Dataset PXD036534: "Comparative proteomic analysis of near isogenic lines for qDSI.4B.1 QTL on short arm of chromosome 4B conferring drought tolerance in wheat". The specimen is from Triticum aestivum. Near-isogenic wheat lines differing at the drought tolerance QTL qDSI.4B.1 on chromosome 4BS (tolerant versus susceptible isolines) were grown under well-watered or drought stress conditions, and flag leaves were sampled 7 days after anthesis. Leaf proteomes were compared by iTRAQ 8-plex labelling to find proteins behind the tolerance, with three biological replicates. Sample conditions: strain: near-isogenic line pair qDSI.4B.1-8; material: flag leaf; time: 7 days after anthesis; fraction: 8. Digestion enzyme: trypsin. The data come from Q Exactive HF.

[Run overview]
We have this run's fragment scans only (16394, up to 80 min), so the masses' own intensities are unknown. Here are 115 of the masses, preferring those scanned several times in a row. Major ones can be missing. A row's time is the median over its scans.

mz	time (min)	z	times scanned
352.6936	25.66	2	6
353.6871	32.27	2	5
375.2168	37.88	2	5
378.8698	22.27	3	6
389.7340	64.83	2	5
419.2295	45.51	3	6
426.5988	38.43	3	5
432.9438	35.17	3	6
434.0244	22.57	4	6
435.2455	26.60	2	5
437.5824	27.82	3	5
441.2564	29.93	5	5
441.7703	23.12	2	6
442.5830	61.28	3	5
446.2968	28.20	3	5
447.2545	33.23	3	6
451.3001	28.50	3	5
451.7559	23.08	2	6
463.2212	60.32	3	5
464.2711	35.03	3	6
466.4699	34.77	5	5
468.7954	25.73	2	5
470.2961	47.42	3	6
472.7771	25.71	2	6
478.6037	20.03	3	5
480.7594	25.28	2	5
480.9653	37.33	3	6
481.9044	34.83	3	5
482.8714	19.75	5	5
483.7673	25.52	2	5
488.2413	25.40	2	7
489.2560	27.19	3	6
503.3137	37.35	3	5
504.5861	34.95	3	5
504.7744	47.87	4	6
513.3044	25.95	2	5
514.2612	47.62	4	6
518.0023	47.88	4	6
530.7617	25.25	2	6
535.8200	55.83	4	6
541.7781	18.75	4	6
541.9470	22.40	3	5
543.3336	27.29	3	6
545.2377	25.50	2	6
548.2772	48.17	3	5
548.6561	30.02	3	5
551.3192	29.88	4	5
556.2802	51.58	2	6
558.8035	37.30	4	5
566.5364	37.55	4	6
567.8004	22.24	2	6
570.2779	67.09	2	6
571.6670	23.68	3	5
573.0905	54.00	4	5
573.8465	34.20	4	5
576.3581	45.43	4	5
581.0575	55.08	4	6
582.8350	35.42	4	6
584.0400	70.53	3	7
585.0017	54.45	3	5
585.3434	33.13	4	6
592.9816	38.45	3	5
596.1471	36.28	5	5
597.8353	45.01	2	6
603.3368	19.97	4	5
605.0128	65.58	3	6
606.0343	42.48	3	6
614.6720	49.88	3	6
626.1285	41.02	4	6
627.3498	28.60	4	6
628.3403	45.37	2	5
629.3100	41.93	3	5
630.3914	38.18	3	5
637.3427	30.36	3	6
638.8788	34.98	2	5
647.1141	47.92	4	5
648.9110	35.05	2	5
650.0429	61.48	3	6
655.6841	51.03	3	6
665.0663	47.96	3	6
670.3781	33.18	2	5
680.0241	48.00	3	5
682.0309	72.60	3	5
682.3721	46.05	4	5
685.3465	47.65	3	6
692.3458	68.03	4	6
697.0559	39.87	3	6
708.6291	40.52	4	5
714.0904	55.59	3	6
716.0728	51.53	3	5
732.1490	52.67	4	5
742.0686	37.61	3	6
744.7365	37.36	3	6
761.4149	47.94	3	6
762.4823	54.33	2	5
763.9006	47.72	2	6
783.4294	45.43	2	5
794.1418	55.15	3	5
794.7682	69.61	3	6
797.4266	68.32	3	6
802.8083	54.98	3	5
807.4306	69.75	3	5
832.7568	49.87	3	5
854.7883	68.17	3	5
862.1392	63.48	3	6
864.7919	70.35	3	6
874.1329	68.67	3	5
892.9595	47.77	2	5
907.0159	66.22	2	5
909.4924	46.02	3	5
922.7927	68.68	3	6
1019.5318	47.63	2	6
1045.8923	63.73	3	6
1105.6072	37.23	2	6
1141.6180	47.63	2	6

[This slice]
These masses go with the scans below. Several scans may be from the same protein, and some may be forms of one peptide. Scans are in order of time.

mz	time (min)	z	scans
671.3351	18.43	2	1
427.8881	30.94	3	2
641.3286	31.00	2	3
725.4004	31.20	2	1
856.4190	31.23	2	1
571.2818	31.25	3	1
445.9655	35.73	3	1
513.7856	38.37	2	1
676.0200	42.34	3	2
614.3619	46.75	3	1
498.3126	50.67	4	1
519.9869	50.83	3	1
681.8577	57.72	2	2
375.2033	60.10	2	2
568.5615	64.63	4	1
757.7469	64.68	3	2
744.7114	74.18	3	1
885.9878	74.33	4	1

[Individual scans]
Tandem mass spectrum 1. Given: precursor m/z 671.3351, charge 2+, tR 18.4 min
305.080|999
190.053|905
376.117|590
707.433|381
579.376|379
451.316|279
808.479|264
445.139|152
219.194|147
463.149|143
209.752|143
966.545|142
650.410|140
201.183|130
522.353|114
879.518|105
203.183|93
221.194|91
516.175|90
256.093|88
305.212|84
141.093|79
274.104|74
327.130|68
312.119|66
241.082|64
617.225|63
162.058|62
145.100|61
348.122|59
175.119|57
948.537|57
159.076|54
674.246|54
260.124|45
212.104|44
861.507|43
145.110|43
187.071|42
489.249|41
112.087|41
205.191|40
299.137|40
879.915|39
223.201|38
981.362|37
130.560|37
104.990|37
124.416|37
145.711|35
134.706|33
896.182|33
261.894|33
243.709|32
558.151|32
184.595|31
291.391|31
What it could be:
#1 (+42.01)-M(+15.99)DASATGAGAK(+304.21): 99%
Ions assigned:
451.32,y1
522.35,y2
579.38,y3
650.41,y4
707.43,y5
808.48,y6
879.52,y7
966.55,y8
190.05,b1
305.08,b2
376.12,b3
463.15,b4
861.51,y7-H2O
948.54,y8-H2O
241.08,b2-CH4SO
312.12,b3-CH4SO
445.14,b4-H2O
516.18,b5-H2O
617.23,b6-H2O
674.25,b7-H2O
162.06,a1
348.12,a3
159.08,internal AS
187.07,internal DA
256.09,internal DAS-H2O
260.12,internal SAT
274.10,internal DAS
305.21,cleaved tag

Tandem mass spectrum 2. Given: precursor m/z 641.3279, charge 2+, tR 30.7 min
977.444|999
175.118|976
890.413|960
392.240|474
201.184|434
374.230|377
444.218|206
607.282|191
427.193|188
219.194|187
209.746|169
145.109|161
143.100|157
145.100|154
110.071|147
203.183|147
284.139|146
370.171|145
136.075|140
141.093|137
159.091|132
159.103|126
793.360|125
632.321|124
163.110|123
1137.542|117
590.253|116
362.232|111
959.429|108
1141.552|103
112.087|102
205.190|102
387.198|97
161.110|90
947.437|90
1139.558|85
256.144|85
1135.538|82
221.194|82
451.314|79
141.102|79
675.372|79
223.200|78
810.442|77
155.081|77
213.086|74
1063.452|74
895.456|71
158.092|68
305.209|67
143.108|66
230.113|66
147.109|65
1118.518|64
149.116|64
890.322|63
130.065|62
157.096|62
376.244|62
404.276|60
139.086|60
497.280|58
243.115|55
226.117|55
What it could be:
#1 (+304.21)-SPWYGPDR: 99%
Ions assigned:
175.12,y1
387.20,y3
444.22,y4
607.28,y5
793.36,y6
890.41,y7
392.24,b1
675.37,b3
895.46,b5
158.09,y1-NH3
370.17,y3-NH3
427.19,y4-NH3
590.25,y5-NH3
632.32,precursor-H2O++
155.08,internal GP
213.09,internal PD
256.14,internal PW-CO
284.14,internal PW
112.09,Imm-R-NH3
136.08,Imm-Y
159.09,Imm-W
305.21,cleaved tag

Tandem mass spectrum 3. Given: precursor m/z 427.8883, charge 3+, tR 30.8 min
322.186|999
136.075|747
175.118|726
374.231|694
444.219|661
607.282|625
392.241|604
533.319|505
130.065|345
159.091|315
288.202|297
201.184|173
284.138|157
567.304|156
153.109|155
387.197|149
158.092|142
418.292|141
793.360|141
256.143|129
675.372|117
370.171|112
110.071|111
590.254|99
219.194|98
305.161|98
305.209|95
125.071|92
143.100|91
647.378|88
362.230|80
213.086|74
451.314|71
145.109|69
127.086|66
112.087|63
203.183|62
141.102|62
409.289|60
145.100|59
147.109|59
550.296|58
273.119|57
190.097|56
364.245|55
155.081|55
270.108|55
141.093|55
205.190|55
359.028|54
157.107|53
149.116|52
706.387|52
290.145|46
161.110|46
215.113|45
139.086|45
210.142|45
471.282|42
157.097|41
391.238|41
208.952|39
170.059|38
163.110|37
The same neutral mass as scan 2, in a different charge state and at about the same time. The peaks in common include that scan's b1, b3, y1, y3, y4, y5 and y6.
What it could be:
#1 (+304.21)-SPWYGPDR: 99%
Ions assigned:
175.12,y1
290.15,y2
387.20,y3
444.22,y4
607.28,y5
793.36,y6
392.24,b1
675.37,b3
157.11,y1-H2O
158.09,y1-NH3
273.12,y2-NH3
370.17,y3-NH3
590.25,y5-NH3
471.28,b2-H2O
364.25,a1
647.38,a3
127.09,internal GP-CO
155.08,internal GP
213.09,internal PD
256.14,internal PW-CO
270.11,internal GPD
284.14,internal PW
112.09,Imm-R-NH3
136.08,Imm-Y
159.09,Imm-W
305.21,cleaved tag

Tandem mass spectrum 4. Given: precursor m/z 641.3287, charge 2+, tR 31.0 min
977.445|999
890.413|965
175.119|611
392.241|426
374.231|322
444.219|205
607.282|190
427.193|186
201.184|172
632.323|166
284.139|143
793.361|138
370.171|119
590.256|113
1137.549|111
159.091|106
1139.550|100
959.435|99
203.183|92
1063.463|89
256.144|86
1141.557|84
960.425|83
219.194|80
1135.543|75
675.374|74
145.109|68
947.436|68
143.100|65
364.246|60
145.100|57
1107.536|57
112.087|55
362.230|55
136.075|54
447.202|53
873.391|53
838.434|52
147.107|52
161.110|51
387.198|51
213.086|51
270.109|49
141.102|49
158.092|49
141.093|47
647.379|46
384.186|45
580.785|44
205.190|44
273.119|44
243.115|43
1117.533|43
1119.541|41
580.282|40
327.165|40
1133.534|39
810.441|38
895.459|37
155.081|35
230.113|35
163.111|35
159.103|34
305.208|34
The same neutral mass as scan 3, at another charge and at about the same time. Shared peaks include that scan's b1, b3, y1, y3, y4, y5 and y6.
What it could be:
#1 (+304.21)-SPWYGPDR: 99%
Ions assigned:
175.12,y1
387.20,y3
444.22,y4
607.28,y5
793.36,y6
890.41,y7
392.24,b1
675.37,b3
838.43,b4
895.46,b5
1107.54,b7
158.09,y1-NH3
273.12,y2-NH3
370.17,y3-NH3
427.19,y4-NH3
590.26,y5-NH3
873.39,y7-NH3
364.25,a1
647.38,a3
810.44,a4
632.32,precursor-H2O++
155.08,internal GP
213.09,internal PD
256.14,internal PW-CO
270.11,internal GPD
284.14,internal PW
447.20,internal PWY
112.09,Imm-R-NH3
136.08,Imm-Y
159.09,Imm-W

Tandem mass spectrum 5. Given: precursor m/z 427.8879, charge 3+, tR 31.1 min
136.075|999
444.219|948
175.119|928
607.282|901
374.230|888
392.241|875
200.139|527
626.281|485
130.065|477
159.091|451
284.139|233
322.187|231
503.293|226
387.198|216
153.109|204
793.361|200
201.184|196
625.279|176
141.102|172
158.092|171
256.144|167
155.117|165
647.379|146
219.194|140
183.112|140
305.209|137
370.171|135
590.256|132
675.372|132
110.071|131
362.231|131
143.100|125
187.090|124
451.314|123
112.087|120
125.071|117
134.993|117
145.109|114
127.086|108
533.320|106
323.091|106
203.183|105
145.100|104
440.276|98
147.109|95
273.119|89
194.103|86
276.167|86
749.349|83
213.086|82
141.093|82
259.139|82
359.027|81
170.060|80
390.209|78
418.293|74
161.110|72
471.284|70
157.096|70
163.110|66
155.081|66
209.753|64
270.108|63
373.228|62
The same neutral mass as scan 2, at another charge and at about the same time. The peaks in common include that scan's b1, b3, y1, y3, y4, y5 and y6.
What it could be:
#1 (+304.21)-SPWYGPDR: 99%
Ions assigned:
175.12,y1
387.20,y3
194.10,y3++
444.22,y4
607.28,y5
793.36,y6
392.24,b1
675.37,b3
158.09,y1-NH3
273.12,y2-NH3
370.17,y3-NH3
590.26,y5-NH3
471.28,b2-H2O
647.38,a3
127.09,internal GP-CO
155.08,internal GP
213.09,internal PD
256.14,internal PW-CO
270.11,internal GPD
284.14,internal PW
112.09,Imm-R-NH3
136.08,Imm-Y
159.09,Imm-W

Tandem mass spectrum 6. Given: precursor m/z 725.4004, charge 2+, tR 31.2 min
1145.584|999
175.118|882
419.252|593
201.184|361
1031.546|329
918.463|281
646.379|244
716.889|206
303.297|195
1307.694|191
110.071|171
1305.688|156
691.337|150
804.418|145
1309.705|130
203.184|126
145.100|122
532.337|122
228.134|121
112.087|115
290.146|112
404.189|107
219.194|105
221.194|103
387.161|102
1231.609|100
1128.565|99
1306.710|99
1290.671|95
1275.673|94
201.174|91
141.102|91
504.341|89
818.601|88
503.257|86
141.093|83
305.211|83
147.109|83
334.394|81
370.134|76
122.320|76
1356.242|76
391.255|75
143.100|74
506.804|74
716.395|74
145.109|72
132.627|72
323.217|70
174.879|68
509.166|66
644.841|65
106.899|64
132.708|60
What it could be:
#1 (+304.21)-NLNLSTVNDR: 99%
Ions assigned:
175.12,y1
290.15,y2
404.19,y3
503.26,y4
691.34,y6
804.42,y7
918.46,y8
1031.55,y9
419.25,b1
532.34,b2
646.38,b3
1275.67,b9
387.16,y3-NH3
391.26,a1
504.34,a2
716.40,precursor-H2O++
716.89,precursor-NH3++
228.13,internal LN
112.09,Imm-R-NH3
305.21,cleaved tag

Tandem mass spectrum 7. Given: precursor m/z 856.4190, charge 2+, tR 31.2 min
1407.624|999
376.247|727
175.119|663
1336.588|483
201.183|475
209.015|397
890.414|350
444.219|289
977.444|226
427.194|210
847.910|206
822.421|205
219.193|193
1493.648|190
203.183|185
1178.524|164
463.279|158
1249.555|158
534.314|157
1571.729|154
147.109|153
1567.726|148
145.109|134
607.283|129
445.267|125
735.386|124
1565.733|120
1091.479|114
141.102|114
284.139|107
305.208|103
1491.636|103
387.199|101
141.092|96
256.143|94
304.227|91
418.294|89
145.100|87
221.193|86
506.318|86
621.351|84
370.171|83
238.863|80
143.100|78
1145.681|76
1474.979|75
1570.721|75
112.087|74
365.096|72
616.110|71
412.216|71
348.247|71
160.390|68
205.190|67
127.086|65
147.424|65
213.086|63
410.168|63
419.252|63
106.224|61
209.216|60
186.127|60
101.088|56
Against scan 3, this peptide measures about 430.18 Da heavier. Shared peaks include that scan's y1, y3, y4 and y5. Shifted by that mass: scan 3's b1 to 822.42 (b6 here).
What it could be:
#1 (+304.21)-ASASNSPWYGPDR: 99%
Ions assigned:
175.12,y1
387.20,y3
444.22,y4
607.28,y5
890.41,y7
977.44,y8
1091.48,y9
1178.52,y10
1249.56,y11
1336.59,y12
376.25,b1
463.28,b2
534.31,b3
621.35,b4
735.39,b5
822.42,b6
370.17,y3-NH3
427.19,y4-NH3
445.27,b2-H2O
506.32,a3
847.91,precursor-NH3++
213.09,internal PD
256.14,internal PW-CO
284.14,internal PW
112.09,Imm-R-NH3

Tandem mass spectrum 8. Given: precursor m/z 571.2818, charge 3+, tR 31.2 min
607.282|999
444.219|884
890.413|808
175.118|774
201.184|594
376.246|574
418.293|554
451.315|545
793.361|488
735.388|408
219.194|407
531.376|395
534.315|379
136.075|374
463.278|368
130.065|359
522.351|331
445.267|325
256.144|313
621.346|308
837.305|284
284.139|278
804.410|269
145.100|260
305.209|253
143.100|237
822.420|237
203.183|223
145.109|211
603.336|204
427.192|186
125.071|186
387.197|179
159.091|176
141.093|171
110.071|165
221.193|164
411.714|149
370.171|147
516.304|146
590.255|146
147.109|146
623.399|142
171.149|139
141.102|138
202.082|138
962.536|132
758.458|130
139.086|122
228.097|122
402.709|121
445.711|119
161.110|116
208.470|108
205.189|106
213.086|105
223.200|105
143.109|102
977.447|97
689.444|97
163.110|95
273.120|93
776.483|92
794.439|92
Same neutral mass as scan 7, at another charge and at about the same time. Recurring here: scan 7's b5, b6, y1, y3, y4, y5, y7 and y8.
What it could be:
#1 (+304.21)-ASASNSPWYGPDR: 99%
Ions assigned:
175.12,y1
387.20,y3
444.22,y4
607.28,y5
793.36,y6
890.41,y7
445.71,y7++
977.45,y8
376.25,b1
463.28,b2
534.32,b3
621.35,b4
735.39,b5
822.42,b6
273.12,y2-NH3
370.17,y3-NH3
427.19,y4-NH3
590.26,y5-NH3
445.27,b2-H2O
516.30,b3-H2O
603.34,b4-H2O
804.41,b6-H2O
202.08,internal SN
213.09,internal PD
256.14,internal PW-CO
284.14,internal PW
136.08,Imm-Y
159.09,Imm-W
305.21,cleaved tag

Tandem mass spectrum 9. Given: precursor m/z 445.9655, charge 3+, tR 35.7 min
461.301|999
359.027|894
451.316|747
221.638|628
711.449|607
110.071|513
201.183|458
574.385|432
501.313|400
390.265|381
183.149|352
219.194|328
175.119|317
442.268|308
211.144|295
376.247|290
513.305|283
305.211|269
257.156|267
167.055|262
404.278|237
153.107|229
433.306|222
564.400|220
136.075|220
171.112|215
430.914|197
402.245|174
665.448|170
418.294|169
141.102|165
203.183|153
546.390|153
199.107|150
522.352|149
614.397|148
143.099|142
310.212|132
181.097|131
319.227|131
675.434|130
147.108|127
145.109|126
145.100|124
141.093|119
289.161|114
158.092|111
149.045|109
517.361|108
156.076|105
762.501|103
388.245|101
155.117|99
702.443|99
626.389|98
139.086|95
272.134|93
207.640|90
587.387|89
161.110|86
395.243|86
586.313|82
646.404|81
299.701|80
What it could be:
#1 (+304.21)-LVGTIPK(+304.21): 55%
#2 something unlisted: 45%
Ions assigned:
451.32,y1
762.50,y4
418.29,b1
517.36,b2
574.39,b3
675.43,b4
433.31,y1-H2O
546.39,a3
305.21,cleaved tag
Likely also present: (+304.21)-HAIPIVIGGR, 3+, precursor 446.28. Ions: y1 175.12, y3 289.16, y4 402.25, y5 501.31, b2 513.31, y6 614.40, b3 626.39, y7 711.45

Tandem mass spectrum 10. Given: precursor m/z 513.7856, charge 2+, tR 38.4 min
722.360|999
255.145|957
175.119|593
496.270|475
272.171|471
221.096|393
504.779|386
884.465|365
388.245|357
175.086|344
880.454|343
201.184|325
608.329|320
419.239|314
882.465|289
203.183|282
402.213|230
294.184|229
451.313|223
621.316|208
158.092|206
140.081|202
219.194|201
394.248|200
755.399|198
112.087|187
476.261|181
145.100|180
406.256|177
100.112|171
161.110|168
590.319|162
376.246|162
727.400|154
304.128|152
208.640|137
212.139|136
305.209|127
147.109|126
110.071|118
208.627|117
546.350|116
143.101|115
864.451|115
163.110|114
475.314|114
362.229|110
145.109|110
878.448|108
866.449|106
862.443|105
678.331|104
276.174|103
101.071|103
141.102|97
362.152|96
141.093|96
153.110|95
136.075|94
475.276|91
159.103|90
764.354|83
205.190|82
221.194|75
What it could be: unassigned

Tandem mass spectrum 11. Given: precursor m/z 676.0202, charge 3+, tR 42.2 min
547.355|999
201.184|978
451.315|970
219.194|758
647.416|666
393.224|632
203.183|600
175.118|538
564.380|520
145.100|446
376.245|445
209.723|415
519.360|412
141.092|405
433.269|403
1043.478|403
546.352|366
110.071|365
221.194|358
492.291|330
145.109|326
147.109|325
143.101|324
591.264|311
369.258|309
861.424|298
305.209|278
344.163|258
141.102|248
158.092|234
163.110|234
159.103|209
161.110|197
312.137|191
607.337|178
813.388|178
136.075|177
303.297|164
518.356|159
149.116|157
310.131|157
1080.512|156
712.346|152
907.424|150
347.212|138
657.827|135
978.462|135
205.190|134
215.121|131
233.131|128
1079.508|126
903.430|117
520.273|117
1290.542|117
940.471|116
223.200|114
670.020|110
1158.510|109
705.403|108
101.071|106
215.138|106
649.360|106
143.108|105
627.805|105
What it could be:
#1 (+304.21)-K(+304.21)MDTETFGDFAR: 99%
Ions assigned:
175.12,y1
393.22,y3
712.35,y6
813.39,y7
1043.48,y9
1158.51,y10
369.26,b1++
492.29,b3++
607.34,b5++
158.09,y1-NH3
670.02,precursor-H2O+++

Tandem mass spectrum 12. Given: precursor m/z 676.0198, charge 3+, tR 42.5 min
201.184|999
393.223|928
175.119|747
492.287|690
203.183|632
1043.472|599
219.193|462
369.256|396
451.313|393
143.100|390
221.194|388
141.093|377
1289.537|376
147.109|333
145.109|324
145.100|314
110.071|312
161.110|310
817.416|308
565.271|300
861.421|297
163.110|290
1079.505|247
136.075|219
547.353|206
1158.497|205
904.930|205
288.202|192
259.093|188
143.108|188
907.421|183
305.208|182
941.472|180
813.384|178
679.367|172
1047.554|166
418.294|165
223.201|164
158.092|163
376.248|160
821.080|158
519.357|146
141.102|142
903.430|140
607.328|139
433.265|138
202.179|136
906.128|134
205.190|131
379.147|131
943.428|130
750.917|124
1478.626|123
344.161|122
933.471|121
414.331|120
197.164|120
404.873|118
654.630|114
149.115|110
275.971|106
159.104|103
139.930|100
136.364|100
The same precursor as scan 11 and at about the same time. Shared peaks include scan 11's b1++, b3++, b5++, y1, y3, y7, y9 and y10.
What it could be:
#1 (+304.21)-K(+304.21)MDTETFGDFAR: 99%
Ions assigned:
175.12,y1
393.22,y3
565.27,y5
813.38,y7
1043.47,y9
1158.50,y10
1289.54,y11
369.26,b1++
492.29,b3++
607.33,b5++
817.42,b9++
158.09,y1-NH3
305.21,cleaved tag

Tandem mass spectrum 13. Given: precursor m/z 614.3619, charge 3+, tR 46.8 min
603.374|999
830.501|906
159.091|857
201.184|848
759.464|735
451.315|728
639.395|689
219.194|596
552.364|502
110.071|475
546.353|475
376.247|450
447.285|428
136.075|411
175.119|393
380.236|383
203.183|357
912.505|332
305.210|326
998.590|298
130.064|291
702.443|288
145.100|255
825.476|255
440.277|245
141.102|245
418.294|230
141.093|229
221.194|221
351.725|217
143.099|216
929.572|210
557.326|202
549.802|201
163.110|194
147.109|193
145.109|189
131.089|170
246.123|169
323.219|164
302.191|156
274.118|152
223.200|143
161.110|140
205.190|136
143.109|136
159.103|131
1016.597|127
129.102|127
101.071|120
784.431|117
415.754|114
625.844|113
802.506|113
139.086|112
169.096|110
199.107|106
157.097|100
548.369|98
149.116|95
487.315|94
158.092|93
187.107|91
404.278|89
What it could be:
#1 (+304.21)-AAVGVGAVSWSTK(+304.21): 99%
Ions assigned:
451.32,y1
552.36,y2
639.40,y3
825.48,y4
912.51,y5
376.25,b1
447.29,b2
546.35,b3
603.37,b4
702.44,b5
759.46,b6
830.50,b7
929.57,b8
1016.60,b9
998.59,b9-H2O
802.51,a7
129.10,internal VG-CO
157.10,internal VG
169.10,internal VS-H2O
187.11,internal VS
246.12,internal SW-CO
274.12,internal SW
159.09,Imm-W
305.21,cleaved tag

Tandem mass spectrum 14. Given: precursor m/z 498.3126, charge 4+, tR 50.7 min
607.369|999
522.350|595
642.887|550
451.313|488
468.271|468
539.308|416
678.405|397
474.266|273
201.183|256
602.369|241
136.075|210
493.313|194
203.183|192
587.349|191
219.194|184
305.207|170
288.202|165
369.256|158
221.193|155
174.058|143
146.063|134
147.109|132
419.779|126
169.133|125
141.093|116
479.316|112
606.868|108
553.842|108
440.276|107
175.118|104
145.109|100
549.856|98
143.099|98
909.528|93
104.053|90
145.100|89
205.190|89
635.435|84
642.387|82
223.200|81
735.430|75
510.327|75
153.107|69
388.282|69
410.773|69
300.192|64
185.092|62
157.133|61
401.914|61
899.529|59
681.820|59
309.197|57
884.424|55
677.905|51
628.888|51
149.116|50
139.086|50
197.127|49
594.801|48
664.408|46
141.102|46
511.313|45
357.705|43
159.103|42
What it could be:
#1 (+304.21)-K(+304.21)TFLDAAIAK(+304.21): 90%
Ions assigned:
451.31,y1
522.35,y2
635.44,y3
369.26,b1++
419.78,b2++
493.31,b3++
549.86,b4++
607.37,b5++
642.89,b6++
678.41,b7++
410.77,b2-H2O++

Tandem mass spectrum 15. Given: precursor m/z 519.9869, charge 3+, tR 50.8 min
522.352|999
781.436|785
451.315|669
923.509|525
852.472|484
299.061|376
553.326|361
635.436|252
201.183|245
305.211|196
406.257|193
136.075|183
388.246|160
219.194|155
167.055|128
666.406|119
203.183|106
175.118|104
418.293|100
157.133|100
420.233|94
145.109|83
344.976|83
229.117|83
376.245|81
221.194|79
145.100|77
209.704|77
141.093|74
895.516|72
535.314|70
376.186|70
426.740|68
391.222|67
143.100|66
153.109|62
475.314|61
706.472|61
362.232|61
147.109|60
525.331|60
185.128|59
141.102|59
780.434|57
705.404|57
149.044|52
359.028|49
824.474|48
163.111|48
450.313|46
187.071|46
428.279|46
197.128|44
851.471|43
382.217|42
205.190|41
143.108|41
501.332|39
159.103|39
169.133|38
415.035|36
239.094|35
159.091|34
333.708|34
Relative to scan 14, this peptide measures about 432.28 Da lighter. The peaks in common include that scan's y1, y2 and y3.
What it could be:
#1 (+304.21)-TFLDAAIAK(+304.21): 99%
Ions assigned:
451.32,y1
522.35,y2
635.44,y3
706.47,y4
406.26,b1
553.33,b2
666.41,b3
781.44,b4
852.47,b5
923.51,b6
535.31,b2-H2O
525.33,a2
824.47,a5
895.52,a6
157.13,internal AI-CO
185.13,internal AI
187.07,internal DA
229.12,internal LD
376.19,internal FLD
305.21,cleaved tag

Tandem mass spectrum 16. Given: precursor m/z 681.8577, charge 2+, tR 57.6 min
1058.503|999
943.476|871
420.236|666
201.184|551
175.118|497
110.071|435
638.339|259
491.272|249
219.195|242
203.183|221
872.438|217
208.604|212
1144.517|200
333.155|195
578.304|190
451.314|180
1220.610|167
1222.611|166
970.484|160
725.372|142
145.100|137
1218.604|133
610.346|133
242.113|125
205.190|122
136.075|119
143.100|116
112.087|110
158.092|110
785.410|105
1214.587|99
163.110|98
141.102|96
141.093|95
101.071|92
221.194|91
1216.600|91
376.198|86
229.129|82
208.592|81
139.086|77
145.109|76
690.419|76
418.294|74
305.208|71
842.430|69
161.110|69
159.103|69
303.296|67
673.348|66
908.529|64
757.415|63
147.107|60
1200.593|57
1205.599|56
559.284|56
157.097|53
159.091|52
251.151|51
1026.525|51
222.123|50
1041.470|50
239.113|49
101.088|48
What it could be:
#1 (+304.21)-DAFFGQFAR: 99%
Ions assigned:
175.12,y1
578.30,y5
725.37,y6
872.44,y7
943.48,y8
420.24,b1
491.27,b2
638.34,b3
785.41,b4
842.43,b5
970.48,b6
158.09,y1-NH3
229.13,y2-NH3
376.20,y3-NH3
610.35,a3
757.42,a4
673.35,precursor-NH3++
333.16,internal FGQ
101.07,Imm-Q
112.09,Imm-R-NH3

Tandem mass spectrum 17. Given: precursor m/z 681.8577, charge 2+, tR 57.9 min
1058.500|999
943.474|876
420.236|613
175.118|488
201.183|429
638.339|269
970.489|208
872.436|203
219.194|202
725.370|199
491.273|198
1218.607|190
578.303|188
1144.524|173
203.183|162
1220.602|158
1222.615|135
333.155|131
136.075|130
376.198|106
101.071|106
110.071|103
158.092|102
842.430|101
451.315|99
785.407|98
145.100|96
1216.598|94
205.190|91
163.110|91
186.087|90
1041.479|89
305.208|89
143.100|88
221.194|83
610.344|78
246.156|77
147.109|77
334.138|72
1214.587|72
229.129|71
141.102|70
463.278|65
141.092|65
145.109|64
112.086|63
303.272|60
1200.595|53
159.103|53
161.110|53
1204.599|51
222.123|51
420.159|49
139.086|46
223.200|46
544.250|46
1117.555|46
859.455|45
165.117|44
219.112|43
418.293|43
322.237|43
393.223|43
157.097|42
The same precursor as scan 16 and at about the same time. The peaks in common include that scan's b4, b5, b6, y1, y5, y6, y7 and y8.
What it could be:
#1 (+304.21)-DAFFGQFAR: 99%
Ions assigned:
175.12,y1
246.16,y2
393.22,y3
578.30,y5
725.37,y6
872.44,y7
943.47,y8
420.24,b1
491.27,b2
638.34,b3
785.41,b4
842.43,b5
970.49,b6
1117.56,b7
158.09,y1-NH3
229.13,y2-NH3
376.20,y3-NH3
463.28,a2
610.34,a3
186.09,internal GQ
219.11,internal AF
333.16,internal FGQ
101.07,Imm-Q
112.09,Imm-R-NH3

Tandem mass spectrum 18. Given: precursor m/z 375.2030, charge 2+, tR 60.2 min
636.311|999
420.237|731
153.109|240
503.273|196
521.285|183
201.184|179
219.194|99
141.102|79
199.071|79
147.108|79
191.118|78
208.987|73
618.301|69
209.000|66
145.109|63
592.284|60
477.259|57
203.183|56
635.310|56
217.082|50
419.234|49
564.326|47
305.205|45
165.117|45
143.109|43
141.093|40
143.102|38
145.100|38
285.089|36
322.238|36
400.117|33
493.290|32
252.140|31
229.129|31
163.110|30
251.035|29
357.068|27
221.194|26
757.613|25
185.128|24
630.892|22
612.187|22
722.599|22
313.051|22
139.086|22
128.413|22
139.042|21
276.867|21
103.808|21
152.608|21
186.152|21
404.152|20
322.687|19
What it could be: no peptide assigned

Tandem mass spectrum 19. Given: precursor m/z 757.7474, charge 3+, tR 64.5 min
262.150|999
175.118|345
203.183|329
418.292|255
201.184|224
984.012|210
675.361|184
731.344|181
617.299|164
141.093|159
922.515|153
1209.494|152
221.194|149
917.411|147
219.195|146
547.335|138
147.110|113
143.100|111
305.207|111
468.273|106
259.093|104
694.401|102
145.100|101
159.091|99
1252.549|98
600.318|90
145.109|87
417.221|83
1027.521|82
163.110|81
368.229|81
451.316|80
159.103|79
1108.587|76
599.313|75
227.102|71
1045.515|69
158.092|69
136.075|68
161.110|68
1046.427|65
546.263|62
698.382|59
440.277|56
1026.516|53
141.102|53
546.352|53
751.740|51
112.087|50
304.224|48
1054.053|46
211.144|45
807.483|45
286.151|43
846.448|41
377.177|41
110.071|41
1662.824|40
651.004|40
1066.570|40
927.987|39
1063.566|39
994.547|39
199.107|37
What it could be:
#1 (+304.21)-LEFLDK(+304.21)WNAENQR: 99%
Ions assigned:
175.12,y1
417.22,y3
546.26,y4
617.30,y5
731.34,y6
917.41,y7
675.36,y8++
418.29,b1
547.34,b2
694.40,b3
807.48,b4
922.52,b5
158.09,y1-NH3
286.15,y2-NH3
751.74,precursor-H2O+++
112.09,Imm-R-NH3
159.09,Imm-W

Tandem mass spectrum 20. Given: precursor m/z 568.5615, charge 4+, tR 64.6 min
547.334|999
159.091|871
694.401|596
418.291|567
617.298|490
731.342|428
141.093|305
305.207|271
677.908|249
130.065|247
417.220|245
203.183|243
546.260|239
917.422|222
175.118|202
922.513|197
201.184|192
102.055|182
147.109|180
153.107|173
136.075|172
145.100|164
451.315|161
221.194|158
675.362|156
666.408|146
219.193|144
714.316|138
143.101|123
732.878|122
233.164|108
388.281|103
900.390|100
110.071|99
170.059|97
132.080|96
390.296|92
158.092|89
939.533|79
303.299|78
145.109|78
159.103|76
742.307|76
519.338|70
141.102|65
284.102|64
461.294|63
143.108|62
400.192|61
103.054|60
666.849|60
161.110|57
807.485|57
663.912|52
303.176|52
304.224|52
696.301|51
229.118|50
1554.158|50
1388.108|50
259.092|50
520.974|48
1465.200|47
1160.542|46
Same neutral mass as scan 19, at another charge and at about the same time. Recurring here: scan 19's b5, y1, y3, y4, y5, y6, y7 and y8++.
What it could be:
#1 (+304.21)-LEFLDK(+304.21)WNAENQR: 99%
Ions assigned:
175.12,y1
303.18,y2
417.22,y3
546.26,y4
617.30,y5
731.34,y6
917.42,y7
675.36,y8++
732.88,y9++
418.29,b1
547.33,b2
694.40,b3
807.49,b4
922.51,b5
677.91,b6++
158.09,y1-NH3
400.19,y3-NH3
714.32,y6-NH3
900.39,y7-NH3
666.85,y8-NH3++
390.30,a1
519.34,a2
666.41,a3
229.12,internal LD
102.06,Imm-E
159.09,Imm-W

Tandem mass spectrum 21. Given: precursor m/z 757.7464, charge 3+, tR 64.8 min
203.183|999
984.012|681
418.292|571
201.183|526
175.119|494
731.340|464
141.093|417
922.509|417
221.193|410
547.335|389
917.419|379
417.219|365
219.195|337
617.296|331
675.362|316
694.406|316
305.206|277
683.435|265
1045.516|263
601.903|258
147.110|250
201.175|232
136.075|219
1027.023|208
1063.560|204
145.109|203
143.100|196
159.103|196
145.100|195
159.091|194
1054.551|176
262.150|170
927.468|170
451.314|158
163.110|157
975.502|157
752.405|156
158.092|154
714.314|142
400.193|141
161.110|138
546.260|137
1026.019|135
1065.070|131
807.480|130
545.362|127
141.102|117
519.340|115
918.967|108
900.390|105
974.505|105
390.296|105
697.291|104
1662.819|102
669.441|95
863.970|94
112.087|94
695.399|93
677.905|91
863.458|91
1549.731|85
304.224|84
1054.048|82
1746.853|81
Same neutral mass as scan 20, at another charge and at about the same time. Shared peaks include that scan's b6++, y1, y3, y4, y5, y6, y7 and y8++.
What it could be:
#1 (+304.21)-LEFLDK(+304.21)WNAENQR: 99%
Ions assigned:
175.12,y1
417.22,y3
546.26,y4
617.30,y5
731.34,y6
917.42,y7
675.36,y8++
927.47,y12++
418.29,b1
547.34,b2
694.41,b3
807.48,b4
922.51,b5
677.91,b6++
158.09,y1-NH3
400.19,y3-NH3
714.31,y6-NH3
900.39,y7-NH3
918.97,y12-NH3++
390.30,a1
519.34,a2
112.09,Imm-R-NH3
159.09,Imm-W

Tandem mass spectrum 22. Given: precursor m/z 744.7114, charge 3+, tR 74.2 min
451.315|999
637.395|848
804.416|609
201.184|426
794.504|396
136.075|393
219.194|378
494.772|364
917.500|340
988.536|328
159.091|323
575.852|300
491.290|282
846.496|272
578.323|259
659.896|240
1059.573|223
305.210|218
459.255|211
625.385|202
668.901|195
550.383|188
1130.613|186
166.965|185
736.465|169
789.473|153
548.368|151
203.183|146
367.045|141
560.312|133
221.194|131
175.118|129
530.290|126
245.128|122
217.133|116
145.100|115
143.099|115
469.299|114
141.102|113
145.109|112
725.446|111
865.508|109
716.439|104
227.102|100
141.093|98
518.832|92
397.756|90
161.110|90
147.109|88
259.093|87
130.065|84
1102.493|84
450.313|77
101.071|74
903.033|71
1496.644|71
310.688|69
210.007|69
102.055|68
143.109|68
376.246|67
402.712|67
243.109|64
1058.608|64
What it could be: unknown

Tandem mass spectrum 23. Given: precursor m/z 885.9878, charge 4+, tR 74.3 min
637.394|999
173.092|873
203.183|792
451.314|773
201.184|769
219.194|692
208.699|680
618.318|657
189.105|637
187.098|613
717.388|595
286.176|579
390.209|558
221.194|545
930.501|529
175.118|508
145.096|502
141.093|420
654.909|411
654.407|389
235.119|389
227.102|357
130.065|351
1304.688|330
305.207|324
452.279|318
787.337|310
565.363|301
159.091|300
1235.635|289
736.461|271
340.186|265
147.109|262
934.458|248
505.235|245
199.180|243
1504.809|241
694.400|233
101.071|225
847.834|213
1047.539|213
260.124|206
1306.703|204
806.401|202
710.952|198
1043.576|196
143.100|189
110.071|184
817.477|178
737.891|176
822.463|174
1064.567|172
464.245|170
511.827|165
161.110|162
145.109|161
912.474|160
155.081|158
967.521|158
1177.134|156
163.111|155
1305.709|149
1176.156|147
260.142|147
What it could be:
#1 (+304.21)-FLEQQNQVLQTK(+304.21)WELLQQVDTSTR: 90%
Ions assigned:
175.12,y1
464.25,y4
806.40,y7
934.46,y8
1047.54,y9
452.28,b1
565.36,b2
694.40,b3
822.46,b4
1064.57,b6
101.07,Imm-Q
159.09,Imm-W

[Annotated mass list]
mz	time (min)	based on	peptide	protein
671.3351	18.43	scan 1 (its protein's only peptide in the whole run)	(+42.01)-M(+15.99)DASATGAGAK(+304.21)	Histone H2A (A0A9R1MA02) (rests on one peptide)
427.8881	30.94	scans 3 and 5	(+304.21)-SPWYGPDR	Chlorophyll a-b binding protein, chloroplastic (A0A3B6TJG2)
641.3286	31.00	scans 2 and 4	(+304.21)-SPWYGPDR	Chlorophyll a-b binding protein, chloroplastic (A0A3B6TJG2)
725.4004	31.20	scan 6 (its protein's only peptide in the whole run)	(+304.21)-NLNLSTVNDR	RRM domain-containing protein (A0A3B6QF97) (rests on one peptide)
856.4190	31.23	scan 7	(+304.21)-ASASNSPWYGPDR	Chlorophyll a-b binding protein, chloroplastic (A0A3B6TJG2)
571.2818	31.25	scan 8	(+304.21)-ASASNSPWYGPDR	Chlorophyll a-b binding protein, chloroplastic (A0A3B6TJG2)
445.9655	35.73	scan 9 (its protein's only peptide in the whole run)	(+304.21)-LVGTIPK(+304.21) (uncertain)	AAA+ ATPase domain-containing protein (A0A9R0G460), if the peptide is right (rests on one peptide)
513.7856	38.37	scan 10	unknown	-
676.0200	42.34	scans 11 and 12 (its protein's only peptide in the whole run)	(+304.21)-K(+304.21)MDTETFGDFAR	DFDF domain-containing protein (A0A9R1F174) (rests on one peptide)
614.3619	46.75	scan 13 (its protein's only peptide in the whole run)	(+304.21)-AAVGVGAVSWSTK(+304.21)	PR-1.1 (rests on one peptide)
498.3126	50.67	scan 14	(+304.21)-K(+304.21)TFLDAAIAK(+304.21)	Thylakoid lumenal 29 kDa protein, chloroplastic (A0A9R1JIA5)
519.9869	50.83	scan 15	(+304.21)-TFLDAAIAK(+304.21)	Thylakoid lumenal 29 kDa protein, chloroplastic (A0A9R1JIA5)
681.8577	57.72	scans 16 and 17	(+304.21)-DAFFGQFAR	Peroxidase (A0A9R1E726)
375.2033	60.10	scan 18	unknown	-
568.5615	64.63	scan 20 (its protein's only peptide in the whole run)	(+304.21)-LEFLDK(+304.21)WNAENQR	Cathepsin propeptide inhibitor domain-containing protein (A0A9R1GND2) (rests on one peptide)
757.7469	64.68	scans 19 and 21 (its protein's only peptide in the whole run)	(+304.21)-LEFLDK(+304.21)WNAENQR	Cathepsin propeptide inhibitor domain-containing protein (A0A9R1GND2) (rests on one peptide)
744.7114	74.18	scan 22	unknown	-
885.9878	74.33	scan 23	(+304.21)-FLEQQNQVLQTK(+304.21)WELLQQVDTSTR	KRT1 of Homo sapiens (or a close relative), a contaminant

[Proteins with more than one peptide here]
- Scans 2, 3, 4, 5, 7 and 8: 2 peptides of Chlorophyll a-b binding protein, chloroplastic (LOC123169666, A0A3B6TJG2). These scans cover residues 38-50 of its 261 residues.
- Scans 14 and 15: 2 peptides of Thylakoid lumenal 29 kDa protein, chloroplastic (CFC21_031459, A0A9R1JIA5). These scans cover residues 223-232 of its 379 residues.